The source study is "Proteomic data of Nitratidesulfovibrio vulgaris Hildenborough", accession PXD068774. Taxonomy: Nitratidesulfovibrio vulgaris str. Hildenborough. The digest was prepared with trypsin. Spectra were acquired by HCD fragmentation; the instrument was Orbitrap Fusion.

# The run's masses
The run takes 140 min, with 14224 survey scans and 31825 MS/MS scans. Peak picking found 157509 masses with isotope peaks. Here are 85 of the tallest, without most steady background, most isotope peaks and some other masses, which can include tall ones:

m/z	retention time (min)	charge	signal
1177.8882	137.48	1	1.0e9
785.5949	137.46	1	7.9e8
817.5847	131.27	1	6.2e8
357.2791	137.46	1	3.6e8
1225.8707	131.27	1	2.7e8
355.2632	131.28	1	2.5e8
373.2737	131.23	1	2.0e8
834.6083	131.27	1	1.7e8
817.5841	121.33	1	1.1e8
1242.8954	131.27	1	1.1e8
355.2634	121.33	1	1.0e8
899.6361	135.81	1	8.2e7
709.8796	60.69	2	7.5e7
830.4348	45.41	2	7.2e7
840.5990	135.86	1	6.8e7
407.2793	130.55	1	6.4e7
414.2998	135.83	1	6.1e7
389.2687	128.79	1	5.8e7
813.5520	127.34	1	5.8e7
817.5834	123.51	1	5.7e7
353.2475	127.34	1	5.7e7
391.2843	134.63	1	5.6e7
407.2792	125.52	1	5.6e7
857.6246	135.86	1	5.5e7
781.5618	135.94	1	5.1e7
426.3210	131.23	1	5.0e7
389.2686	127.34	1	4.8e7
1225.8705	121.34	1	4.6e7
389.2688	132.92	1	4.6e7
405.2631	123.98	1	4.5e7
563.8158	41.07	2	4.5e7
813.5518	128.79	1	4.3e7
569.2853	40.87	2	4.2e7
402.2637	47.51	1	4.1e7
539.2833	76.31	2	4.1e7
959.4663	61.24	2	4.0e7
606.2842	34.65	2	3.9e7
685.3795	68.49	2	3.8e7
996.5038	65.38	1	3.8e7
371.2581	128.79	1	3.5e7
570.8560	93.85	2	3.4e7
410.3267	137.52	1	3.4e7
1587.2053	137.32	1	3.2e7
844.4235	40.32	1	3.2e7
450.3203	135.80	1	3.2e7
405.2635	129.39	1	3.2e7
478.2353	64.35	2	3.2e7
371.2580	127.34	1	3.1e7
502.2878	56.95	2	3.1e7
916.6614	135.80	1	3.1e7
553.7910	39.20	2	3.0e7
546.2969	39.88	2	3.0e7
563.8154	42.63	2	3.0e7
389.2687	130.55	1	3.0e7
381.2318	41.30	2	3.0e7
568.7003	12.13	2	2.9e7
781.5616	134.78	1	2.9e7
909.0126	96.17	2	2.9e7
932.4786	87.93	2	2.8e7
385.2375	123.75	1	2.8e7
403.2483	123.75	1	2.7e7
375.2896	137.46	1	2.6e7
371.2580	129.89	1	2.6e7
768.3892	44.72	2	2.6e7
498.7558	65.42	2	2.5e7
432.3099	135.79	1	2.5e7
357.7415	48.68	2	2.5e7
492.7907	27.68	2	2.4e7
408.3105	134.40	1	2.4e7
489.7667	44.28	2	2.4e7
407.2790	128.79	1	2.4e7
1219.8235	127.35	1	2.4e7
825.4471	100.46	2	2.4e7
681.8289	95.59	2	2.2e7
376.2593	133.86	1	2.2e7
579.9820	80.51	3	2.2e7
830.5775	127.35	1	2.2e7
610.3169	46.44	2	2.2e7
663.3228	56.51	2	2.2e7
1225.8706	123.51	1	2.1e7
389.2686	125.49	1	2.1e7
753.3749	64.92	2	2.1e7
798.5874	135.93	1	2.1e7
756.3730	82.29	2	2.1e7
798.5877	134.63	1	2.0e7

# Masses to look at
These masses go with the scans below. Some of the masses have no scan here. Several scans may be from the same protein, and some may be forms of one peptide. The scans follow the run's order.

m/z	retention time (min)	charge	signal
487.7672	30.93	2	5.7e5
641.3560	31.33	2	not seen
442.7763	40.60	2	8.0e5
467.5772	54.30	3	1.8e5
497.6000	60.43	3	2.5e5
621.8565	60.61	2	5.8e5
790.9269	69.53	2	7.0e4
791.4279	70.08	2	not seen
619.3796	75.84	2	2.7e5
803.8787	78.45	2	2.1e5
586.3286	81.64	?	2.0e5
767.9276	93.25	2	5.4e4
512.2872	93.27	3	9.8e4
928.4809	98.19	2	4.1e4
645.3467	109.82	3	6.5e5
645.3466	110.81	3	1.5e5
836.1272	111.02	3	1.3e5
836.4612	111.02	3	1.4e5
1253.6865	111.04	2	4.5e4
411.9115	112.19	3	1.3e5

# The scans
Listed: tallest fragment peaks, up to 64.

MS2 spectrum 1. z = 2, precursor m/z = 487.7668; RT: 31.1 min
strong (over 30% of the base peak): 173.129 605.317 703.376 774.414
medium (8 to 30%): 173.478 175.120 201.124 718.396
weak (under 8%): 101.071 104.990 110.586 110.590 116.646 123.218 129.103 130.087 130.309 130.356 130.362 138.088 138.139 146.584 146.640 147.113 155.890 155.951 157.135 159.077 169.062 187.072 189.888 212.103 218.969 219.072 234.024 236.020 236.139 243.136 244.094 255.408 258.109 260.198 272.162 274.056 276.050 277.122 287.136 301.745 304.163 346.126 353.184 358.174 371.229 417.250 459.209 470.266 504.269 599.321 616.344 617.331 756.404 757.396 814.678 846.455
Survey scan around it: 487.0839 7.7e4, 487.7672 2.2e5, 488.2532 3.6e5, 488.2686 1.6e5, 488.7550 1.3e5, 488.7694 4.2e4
Ranked matches: {"SIASQAIER": "99%"}
From: ATP-dependent Clp protease ATP-binding subunit ClpX (clpX, Q72CE7)
Matched peaks: 175.120 [y(1)+]; 304.163 [y(2)+]; 417.250 [y(3)+]; 616.344 [y(5)+]; 703.376 [y(6)+]; 774.414 [y(7)+]; 201.124 [b(2)+]; 272.162 [b(3)+]; 287.136 [y(2)-NH3+]; 599.321 [y(5)-NH3+]; 756.404 [y(7)-H2O+]; 173.129 [a(2)+]; 159.077 [AS internal]; 243.136 [IE internal]; 358.174 [ASQA internal]; 101.071 [immonium Q]
Likely co-fragmented peptide: EGALTDEIK/2 at m/z 488.25, with 147.113 [y(1)+]; 187.072 [b(2)+]; 258.109 [b(3)+]; 260.198 [y(2)+]; 504.269 [y(4)+]; 605.317 [y(5)+]; 846.455 [y(8)+]

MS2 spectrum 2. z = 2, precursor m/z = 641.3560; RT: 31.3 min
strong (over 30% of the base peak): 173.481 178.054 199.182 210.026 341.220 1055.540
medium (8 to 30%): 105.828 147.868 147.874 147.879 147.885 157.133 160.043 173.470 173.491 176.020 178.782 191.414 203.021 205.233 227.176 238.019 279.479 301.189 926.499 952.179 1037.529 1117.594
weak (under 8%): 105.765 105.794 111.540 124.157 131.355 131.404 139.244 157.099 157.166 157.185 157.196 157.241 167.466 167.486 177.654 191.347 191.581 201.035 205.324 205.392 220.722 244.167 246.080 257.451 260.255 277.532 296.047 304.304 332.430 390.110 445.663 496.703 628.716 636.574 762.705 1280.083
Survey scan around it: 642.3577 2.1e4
Ranked matches: {"IIEGTEANIPPK": "90%"}
From: ATP-dependent Clp protease ATP-binding subunit ClpX (clpX, Q72CE7)
Matched peaks: 244.167 [y(2)+]; 341.220 [y(3)+]; 926.499 [y(9)+]; 1055.540 [y(10)+]; 227.176 [b(2)+]; 1037.529 [y(10)-H2O+]; 1117.594 [b(11)-H2O+]; 199.182 [a(2)+]

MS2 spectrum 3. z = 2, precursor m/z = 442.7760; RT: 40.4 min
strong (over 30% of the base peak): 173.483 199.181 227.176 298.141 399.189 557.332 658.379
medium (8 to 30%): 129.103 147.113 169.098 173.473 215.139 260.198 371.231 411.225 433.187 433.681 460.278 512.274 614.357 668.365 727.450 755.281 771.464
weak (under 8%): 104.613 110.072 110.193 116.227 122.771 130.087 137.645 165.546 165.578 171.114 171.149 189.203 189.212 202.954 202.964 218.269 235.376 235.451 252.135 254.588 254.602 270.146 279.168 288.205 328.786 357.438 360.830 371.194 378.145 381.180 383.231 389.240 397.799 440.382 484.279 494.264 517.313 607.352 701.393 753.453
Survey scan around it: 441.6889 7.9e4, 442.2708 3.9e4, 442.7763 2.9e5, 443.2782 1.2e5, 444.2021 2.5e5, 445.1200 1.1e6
Ranked matches: {"LLTPAEIK": "99%"}
From: ATP-dependent Clp protease ATP-binding subunit ClpX (clpX, Q72CE7)
Matched peaks: 147.113 [y(1)+]; 260.198 [y(2)+]; 389.240 [y(3)+]; 460.278 [y(4)+]; 557.332 [y(5)+]; 279.168 [y(5)++]; 658.379 [y(6)+]; 771.464 [y(7)+]; 227.176 [b(2)+]; 129.103 [y(1)-H2O+]; 130.087 [y(1)-NH3+]; 371.231 [y(3)-H2O+]; 753.453 [y(7)-H2O+]; 607.352 [b(6)-H2O+]; 199.181 [a(2)+]; 169.098 [PA internal]; 215.139 [LT internal]; 252.135 [TPA-H2O internal]; 270.146 [TPA internal]; 298.141 [PAE internal]; 383.231 [LTPA internal]; 399.189 [TPAE internal]; 411.225 [PAEI internal]

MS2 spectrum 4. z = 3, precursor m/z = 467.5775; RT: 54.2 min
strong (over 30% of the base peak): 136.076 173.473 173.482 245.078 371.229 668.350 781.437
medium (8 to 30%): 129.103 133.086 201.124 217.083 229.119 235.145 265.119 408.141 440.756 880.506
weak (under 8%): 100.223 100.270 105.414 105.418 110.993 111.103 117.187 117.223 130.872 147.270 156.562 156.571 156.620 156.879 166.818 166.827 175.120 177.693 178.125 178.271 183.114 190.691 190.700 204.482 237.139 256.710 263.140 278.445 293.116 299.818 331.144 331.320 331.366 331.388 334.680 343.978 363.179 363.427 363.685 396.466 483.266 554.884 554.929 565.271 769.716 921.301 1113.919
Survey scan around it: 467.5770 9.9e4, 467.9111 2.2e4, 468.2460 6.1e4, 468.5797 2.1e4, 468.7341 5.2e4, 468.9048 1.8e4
Ranked matches: {"LDEYVIGQHQAK": "90%"}
From: ATP-dependent Clp protease ATP-binding subunit ClpX (clpX, Q72CE7)
Matched peaks: 483.266 [y(4)+]; 668.350 [y(6)+]; 334.680 [y(6)++]; 781.437 [y(7)+]; 880.506 [y(8)+]; 440.756 [y(8)++]; 229.119 [b(2)+]; 129.103 [y(1)-H2O+]; 201.124 [a(2)+]; 408.141 [DEY internal]; 136.076 [immonium Y]

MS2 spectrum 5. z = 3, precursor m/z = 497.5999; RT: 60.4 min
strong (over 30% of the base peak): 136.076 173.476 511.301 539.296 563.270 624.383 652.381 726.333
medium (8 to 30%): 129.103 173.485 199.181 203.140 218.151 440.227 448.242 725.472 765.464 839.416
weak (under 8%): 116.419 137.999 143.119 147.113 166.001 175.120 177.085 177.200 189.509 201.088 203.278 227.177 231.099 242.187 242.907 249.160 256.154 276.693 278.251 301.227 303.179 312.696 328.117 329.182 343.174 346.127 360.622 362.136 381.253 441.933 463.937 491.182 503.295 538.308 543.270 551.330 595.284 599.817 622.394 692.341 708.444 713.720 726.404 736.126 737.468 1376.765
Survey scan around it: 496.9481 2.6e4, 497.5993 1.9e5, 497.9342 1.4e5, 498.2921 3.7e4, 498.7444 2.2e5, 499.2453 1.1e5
Ranked matches: {"GREPVLIYDTEAK": "99%"}
From: ATP-dependent Clp protease ATP-binding subunit ClpX (clpX, Q72CE7)
Matched peaks: 147.113 [y(1)+]; 218.151 [y(2)+]; 448.242 [y(4)+]; 563.270 [y(5)+]; 726.333 [y(6)+]; 839.416 [y(7)+]; 343.174 [b(3)+]; 440.227 [b(4)+]; 539.296 [b(5)+]; 652.381 [b(6)+]; 765.464 [b(7)+]; 129.103 [y(1)-H2O+]; 329.182 [y(3)-H2O+]; 511.301 [a(5)+]; 624.383 [a(6)+]; 737.468 [a(7)+]; 199.181 [LI-CO internal]; 201.088 [EA internal]; 227.177 [LI internal]; 231.099 [TE internal]; 328.117 [DTE-H2O internal]; 346.127 [DTE internal]; 136.076 [immonium Y]

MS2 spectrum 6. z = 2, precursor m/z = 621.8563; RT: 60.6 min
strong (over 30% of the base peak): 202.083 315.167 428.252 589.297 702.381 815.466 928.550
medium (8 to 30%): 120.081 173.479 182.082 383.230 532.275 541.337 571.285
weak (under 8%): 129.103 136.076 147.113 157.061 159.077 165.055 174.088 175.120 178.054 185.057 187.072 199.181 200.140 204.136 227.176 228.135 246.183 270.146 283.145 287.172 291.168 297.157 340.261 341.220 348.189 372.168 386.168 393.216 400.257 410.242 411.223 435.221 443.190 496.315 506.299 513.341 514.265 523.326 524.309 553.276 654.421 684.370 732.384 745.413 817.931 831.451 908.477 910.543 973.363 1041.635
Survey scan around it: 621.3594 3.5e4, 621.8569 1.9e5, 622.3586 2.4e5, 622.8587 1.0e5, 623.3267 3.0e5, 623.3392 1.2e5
Ranked matches: {"SNILLIGPSGSGK": "99%"}
From: ATP-dependent Clp protease ATP-binding subunit ClpX (clpX, Q72CE7)
Matched peaks: 147.113 [y(1)+]; 204.136 [y(2)+]; 291.168 [y(3)+]; 348.189 [y(4)+]; 435.221 [y(5)+]; 532.275 [y(6)+]; 589.297 [y(7)+]; 702.381 [y(8)+]; 815.466 [y(9)+]; 928.550 [y(10)+]; 1041.635 [y(11)+]; 202.083 [b(2)+]; 315.167 [b(3)+]; 428.252 [b(4)+]; 541.337 [b(5)+]; 654.421 [b(6)+]; 129.103 [y(1)-H2O+]; 514.265 [y(6)-H2O+]; 571.285 [y(7)-H2O+]; 684.370 [y(8)-H2O+]; 910.543 [y(10)-H2O+]; 185.057 [b(2)-NH3+]; 297.157 [b(3)-H2O+]; 410.242 [b(4)-H2O+]; 411.223 [b(4)-NH3+]; 523.326 [b(5)-H2O+]; 524.309 [b(5)-NH3+]; 174.088 [a(2)+]; 287.172 [a(3)+]; 400.257 [a(4)+]; 513.341 [a(5)+]; 199.181 [IL-CO internal]; 200.140 [NI-CO internal]; 227.176 [IL internal]; 228.135 [NI internal]; 340.261 [ILL internal]; 341.220 [NIL internal]; 386.168 [PSGSG internal]

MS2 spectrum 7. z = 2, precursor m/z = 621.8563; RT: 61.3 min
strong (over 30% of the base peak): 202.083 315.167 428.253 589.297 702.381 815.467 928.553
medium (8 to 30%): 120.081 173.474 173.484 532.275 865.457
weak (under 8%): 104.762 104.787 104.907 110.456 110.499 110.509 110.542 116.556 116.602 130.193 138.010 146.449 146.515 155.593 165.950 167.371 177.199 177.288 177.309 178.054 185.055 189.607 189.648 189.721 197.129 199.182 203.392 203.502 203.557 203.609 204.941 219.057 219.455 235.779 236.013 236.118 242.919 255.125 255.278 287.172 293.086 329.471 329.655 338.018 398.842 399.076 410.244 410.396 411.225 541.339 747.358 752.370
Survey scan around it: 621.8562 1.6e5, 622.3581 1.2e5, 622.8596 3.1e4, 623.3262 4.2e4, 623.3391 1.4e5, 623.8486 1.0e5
The same precursor as scan 6. Shared peaks include scan 6's b(3)+, b(4)+, b(5)+, y(6)+, y(7)+, y(8)+, y(9)+ and y(10)+.
Ranked matches: {"SNILLIGPSGSGK": "99%"}
From: ATP-dependent Clp protease ATP-binding subunit ClpX (clpX, Q72CE7)
Matched peaks: 532.275 [y(6)+]; 589.297 [y(7)+]; 702.381 [y(8)+]; 815.467 [y(9)+]; 928.553 [y(10)+]; 202.083 [b(2)+]; 315.167 [b(3)+]; 428.253 [b(4)+]; 541.339 [b(5)+]; 185.055 [b(2)-NH3+]; 410.244 [b(4)-H2O+]; 411.225 [b(4)-NH3+]; 287.172 [a(3)+]

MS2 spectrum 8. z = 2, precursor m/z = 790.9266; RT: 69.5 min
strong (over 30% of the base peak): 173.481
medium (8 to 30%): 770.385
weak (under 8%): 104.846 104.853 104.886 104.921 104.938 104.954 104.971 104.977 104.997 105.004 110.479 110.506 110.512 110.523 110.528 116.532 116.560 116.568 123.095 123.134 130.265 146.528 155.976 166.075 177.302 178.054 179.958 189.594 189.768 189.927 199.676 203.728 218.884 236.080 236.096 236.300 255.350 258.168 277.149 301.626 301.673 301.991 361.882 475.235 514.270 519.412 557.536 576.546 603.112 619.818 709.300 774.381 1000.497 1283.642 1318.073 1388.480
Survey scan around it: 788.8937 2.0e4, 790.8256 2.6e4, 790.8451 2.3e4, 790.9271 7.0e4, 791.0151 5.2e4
Ranked matches: {"ALIPSVVMPPSEGQR": "60%"}
From: PDZ domain protein (DVU_3254, Q726B1), if the peptide is right
Matched peaks: 770.385 [y(7)+]; 1000.497 [y(9)+]; 1283.642 [y(12)+]

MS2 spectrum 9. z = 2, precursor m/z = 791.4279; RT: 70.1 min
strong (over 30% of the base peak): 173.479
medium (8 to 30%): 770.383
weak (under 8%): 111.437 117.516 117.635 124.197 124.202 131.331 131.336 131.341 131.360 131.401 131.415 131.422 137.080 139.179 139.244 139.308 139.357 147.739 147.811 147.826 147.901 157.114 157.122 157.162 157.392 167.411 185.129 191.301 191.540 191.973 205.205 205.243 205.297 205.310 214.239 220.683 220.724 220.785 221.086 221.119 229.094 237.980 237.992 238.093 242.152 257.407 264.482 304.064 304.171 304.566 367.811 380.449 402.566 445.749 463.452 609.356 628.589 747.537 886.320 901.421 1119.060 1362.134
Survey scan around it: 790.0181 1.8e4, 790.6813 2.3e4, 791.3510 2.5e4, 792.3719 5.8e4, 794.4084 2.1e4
Ranked matches: {"ALIPSVVMPPSEGQR with an M+1 precursor": "40%"}
From: PDZ domain protein (DVU_3254, Q726B1), if the peptide is right
Matched peaks: 770.383 [y(7)+]; 901.421 [y(8)+]; 185.129 [b(2)+]

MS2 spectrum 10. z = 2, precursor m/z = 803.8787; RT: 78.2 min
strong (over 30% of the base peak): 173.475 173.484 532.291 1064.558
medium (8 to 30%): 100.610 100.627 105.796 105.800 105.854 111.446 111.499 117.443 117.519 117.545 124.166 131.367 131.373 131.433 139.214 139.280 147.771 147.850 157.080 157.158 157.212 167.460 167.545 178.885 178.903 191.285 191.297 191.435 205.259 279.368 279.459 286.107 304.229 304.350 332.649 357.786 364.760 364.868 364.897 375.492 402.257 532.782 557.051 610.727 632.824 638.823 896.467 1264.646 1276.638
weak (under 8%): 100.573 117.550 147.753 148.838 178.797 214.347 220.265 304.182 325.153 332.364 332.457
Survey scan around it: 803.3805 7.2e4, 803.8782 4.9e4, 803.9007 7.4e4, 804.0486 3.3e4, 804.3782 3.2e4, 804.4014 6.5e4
Ranked matches: {"GDGTPDPAQADIFFR": "60%"}
From: PDZ domain protein (DVU_3254, Q726B1), if the peptide is right
Matched peaks: 896.467 [y(7)+]; 1064.558 [y(9)+]; 532.782 [y(9)++]; 1276.638 [y(11)+]; 638.823 [y(11)++]

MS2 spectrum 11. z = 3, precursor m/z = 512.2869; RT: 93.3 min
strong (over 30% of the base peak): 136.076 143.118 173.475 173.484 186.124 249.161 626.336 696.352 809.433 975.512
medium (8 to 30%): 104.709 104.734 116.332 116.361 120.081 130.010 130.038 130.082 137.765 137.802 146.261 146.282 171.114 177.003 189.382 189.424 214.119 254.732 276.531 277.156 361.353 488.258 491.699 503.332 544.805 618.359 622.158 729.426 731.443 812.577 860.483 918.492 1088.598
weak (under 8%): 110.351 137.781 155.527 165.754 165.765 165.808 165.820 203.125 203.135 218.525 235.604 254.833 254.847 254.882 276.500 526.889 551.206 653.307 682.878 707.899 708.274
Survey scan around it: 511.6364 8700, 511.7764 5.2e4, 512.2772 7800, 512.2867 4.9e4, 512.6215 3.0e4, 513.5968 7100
Ranked matches: {"GIIYIDEIDKISR": "99%"}
From: ATP-dependent Clp protease ATP-binding subunit ClpX (clpX, Q72CE7)
Matched peaks: 503.332 [y(4)+]; 618.359 [y(5)+]; 731.443 [y(6)+]; 860.483 [y(7)+]; 975.512 [y(8)+]; 488.258 [y(8)++]; 1088.598 [y(9)+]; 544.805 [y(9)++]; 626.336 [y(10)++]; 682.878 [y(11)++]; 171.114 [b(2)+]; 143.118 [a(2)+]; 136.076 [immonium Y]

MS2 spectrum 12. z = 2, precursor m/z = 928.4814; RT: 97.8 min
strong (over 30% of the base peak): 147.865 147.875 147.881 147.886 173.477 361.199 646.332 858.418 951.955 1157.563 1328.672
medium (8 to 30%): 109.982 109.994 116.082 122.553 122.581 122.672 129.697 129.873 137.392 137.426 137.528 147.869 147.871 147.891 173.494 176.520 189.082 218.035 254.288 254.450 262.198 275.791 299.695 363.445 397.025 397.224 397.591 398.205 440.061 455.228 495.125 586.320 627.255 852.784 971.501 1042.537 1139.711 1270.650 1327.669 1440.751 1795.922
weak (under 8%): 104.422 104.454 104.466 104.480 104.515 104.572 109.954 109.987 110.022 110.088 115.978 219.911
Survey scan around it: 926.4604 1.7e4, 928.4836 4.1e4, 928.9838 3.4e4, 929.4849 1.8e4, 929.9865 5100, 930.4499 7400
Ranked matches: {"LSAGSLGIDALPDAVDWR": "99%"}
From: PDZ domain protein (DVU_3254, Q726B1)
Matched peaks: 361.199 [y(2)+]; 646.332 [y(5)+]; 858.418 [y(7)+]; 971.501 [y(8)+]; 1042.537 [y(9)+]; 1157.563 [y(10)+]; 1270.650 [y(11)+]; 1327.669 [y(12)+]; 1440.751 [y(13)+]; 586.320 [b(7)+]; 398.205 [b(5)-H2O+]

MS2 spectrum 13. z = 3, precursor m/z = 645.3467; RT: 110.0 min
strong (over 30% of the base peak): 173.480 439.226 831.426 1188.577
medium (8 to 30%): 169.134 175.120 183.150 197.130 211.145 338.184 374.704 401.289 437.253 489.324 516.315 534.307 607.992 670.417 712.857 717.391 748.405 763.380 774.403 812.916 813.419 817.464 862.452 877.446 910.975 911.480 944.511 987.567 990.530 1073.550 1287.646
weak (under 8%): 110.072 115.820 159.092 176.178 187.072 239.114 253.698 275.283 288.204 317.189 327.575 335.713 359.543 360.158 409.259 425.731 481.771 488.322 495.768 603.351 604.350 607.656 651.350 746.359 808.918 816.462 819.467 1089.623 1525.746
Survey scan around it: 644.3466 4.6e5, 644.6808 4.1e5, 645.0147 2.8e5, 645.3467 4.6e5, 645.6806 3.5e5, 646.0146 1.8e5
Ranked matches: {"IPVVTHVDELGEEDLIR": "99%"}
From: ATP-dependent Clp protease ATP-binding subunit ClpX (clpX, Q72CE7)
Matched peaks: 175.120 [y(1)+]; 288.204 [y(2)+]; 401.289 [y(3)+]; 516.315 [y(4)+]; 774.403 [y(6)+]; 831.426 [y(7)+]; 944.511 [y(8)+]; 1073.550 [y(9)+]; 1188.577 [y(10)+]; 1287.646 [y(11)+]; 712.857 [y(12)++]; 1525.746 [y(13)+]; 763.380 [y(13)++]; 812.916 [y(14)++]; 862.452 [y(15)++]; 910.975 [y(16)++]; 607.656 [y(16)+++]; 211.145 [b(2)+]; 990.530 [b(9)+]; 495.768 [b(9)++]; 813.419 [y(7)-H2O+]; 183.150 [a(2)+]; 169.134 [PV-CO internal]; 187.072 [GE internal]; 197.130 [PV internal]; 239.114 [TH internal]; 338.184 [VTH internal]; 437.253 [VVTH internal]; 534.307 [PVVTH internal]; 110.072 [immonium H]; 911.480 [y(16)++ M+1]
Likely co-fragmented peptide: TGNPDFIVTGIVNDVTLR/3 at m/z 644.35, with 488.322 [y(4)+]; 603.351 [y(5)+]; 717.391 [y(6)+]; 816.462 [y(7)+]

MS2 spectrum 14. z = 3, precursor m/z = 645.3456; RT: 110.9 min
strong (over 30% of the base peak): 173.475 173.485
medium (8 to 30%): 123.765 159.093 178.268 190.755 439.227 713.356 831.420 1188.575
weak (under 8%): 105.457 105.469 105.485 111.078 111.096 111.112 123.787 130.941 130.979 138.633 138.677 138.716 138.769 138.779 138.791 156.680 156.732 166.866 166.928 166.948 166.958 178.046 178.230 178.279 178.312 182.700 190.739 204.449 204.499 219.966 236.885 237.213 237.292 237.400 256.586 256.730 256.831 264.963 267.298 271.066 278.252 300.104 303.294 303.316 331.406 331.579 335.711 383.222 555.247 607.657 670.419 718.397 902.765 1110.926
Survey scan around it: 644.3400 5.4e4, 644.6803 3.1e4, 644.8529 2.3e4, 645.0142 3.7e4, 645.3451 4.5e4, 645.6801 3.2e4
Ranked matches: {"IPVVTHVDELGEEDLIR": "60%"}
From: ATP-dependent Clp protease ATP-binding subunit ClpX (clpX, Q72CE7), if the peptide is right
Matched peaks: 831.420 [y(7)+]; 1188.575 [y(10)+]

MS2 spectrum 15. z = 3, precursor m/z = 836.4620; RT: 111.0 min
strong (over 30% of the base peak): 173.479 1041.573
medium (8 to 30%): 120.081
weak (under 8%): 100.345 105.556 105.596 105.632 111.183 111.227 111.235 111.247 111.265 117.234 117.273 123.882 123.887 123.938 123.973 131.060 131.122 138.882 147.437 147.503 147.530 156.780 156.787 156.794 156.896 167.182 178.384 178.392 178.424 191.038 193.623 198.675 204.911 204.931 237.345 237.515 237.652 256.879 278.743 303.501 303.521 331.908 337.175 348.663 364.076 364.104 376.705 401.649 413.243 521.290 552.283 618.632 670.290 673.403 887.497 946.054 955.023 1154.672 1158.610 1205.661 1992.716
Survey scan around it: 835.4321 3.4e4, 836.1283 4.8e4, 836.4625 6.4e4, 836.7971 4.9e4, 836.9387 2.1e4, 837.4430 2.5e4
Ranked matches: {"IAEVLPGSPAAAAGFLPGDVVLTAGGR with an M+1 precursor": "60%"}
From: PDZ domain protein (DVU_3254, Q726B1), if the peptide is right
Matched peaks: 673.403 [y(7)+]; 887.497 [y(9)+]; 1041.573 [y(11)+]; 521.290 [y(11)++]; 1154.672 [y(12)+]; 413.243 [b(4)+]; 1205.661 [b(14)+]; 120.081 [immonium F]

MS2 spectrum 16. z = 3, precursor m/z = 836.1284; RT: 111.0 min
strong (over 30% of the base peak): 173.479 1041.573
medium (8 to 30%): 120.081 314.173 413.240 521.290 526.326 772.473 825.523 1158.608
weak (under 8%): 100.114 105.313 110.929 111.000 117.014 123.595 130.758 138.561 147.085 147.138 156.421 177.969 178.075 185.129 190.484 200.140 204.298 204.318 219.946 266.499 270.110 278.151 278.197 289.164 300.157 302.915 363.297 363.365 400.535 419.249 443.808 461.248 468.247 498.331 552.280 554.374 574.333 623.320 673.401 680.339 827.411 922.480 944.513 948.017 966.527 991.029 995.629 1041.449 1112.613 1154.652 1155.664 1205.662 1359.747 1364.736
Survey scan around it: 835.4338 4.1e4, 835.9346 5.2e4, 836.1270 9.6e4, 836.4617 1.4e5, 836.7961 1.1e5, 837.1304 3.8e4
Ranked matches: {"IAEVLPGSPAAAAGFLPGDVVLTAGGR": "99%"}
From: PDZ domain protein (DVU_3254, Q726B1)
Matched peaks: 289.164 [y(3)+]; 461.248 [y(5)+]; 574.333 [y(6)+]; 673.401 [y(7)+]; 772.473 [y(8)+]; 944.513 [y(10)+]; 1041.573 [y(11)+]; 521.290 [y(11)++]; 1154.652 [y(12)+]; 991.029 [y(22)++]; 185.129 [b(2)+]; 314.173 [b(3)+]; 413.240 [b(4)+]; 526.326 [b(5)+]; 1205.662 [b(14)+]; 498.331 [a(5)+]; 270.110 [PGD internal]; 300.157 [AEV internal]; 468.247 [PGDVV internal]; 120.081 [immonium F]; 1155.664 [y(12)+ M+1]

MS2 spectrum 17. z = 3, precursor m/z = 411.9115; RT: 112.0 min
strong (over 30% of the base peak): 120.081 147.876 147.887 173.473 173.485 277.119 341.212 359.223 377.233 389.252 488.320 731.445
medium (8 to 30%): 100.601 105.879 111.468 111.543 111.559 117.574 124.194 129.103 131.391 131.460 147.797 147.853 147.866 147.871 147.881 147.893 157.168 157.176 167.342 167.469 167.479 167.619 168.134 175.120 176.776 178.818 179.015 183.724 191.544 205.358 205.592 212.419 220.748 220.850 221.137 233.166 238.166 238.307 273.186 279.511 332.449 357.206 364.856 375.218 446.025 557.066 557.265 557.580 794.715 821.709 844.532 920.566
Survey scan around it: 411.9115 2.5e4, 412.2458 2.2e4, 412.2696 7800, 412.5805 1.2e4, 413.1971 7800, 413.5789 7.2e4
Ranked matches: {"LFELDKVTLR": "90%"}
From: ATP-dependent Clp protease ATP-binding subunit ClpX (clpX, Q72CE7)
Matched peaks: 175.120 [y(1)+]; 389.252 [y(3)+]; 488.320 [y(4)+]; 731.445 [y(6)+]; 844.532 [y(7)+]; 233.166 [a(2)+]; 120.081 [immonium F]

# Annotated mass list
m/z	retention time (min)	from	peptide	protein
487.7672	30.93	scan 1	SIASQAIER	clpX
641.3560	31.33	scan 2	IIEGTEANIPPK	clpX
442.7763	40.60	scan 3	LLTPAEIK	clpX
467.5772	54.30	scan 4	LDEYVIGQHQAK	clpX
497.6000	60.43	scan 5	GREPVLIYDTEAK	clpX
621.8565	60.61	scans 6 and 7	SNILLIGPSGSGK	clpX
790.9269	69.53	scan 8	ALIPSVVMPPSEGQR (uncertain)	PDZ domain protein (Q726B1), if the peptide is right
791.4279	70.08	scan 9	ALIPSVVMPPSEGQR with an M+1 precursor (only a guess)	PDZ domain protein (Q726B1), if the peptide is right
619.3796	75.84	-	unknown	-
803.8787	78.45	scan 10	GDGTPDPAQADIFFR (uncertain)	PDZ domain protein (Q726B1), if the peptide is right
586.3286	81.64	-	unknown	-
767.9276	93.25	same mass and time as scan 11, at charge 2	GIIYIDEIDKISR	clpX
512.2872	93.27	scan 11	GIIYIDEIDKISR	clpX
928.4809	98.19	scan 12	LSAGSLGIDALPDAVDWR	PDZ domain protein (Q726B1)
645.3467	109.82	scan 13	IPVVTHVDELGEEDLIR	clpX
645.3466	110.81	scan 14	IPVVTHVDELGEEDLIR (uncertain)	clpX, if the peptide is right
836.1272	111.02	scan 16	IAEVLPGSPAAAAGFLPGDVVLTAGGR	PDZ domain protein (Q726B1)
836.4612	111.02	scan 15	IAEVLPGSPAAAAGFLPGDVVLTAGGR with an M+1 precursor (uncertain)	PDZ domain protein (Q726B1), if the peptide is right
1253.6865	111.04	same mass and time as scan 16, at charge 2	IAEVLPGSPAAAAGFLPGDVVLTAGGR	PDZ domain protein (Q726B1)
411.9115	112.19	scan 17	LFELDKVTLR	clpX

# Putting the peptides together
- Scans 1, 2, 3, 4, 5, 6, 7, 11, 13 and 17: 9 peptides of ATP-dependent Clp protease ATP-binding subunit ClpX (clpX, Q72CE7). These scans cover residues 61-68, 71-82, 111-123, 177-189, 212-223, 304-320, 336-345, 353-361 and 402-414 of its 417 residues. Scan 14 may belong here too.
- Scans 12 and 16: 2 peptides of PDZ domain protein (DVU_3254, Q726B1). These scans cover residues 132-149 and 383-409 of its 454 residues. Scans 8, 9, 10 and 15 may belong here too.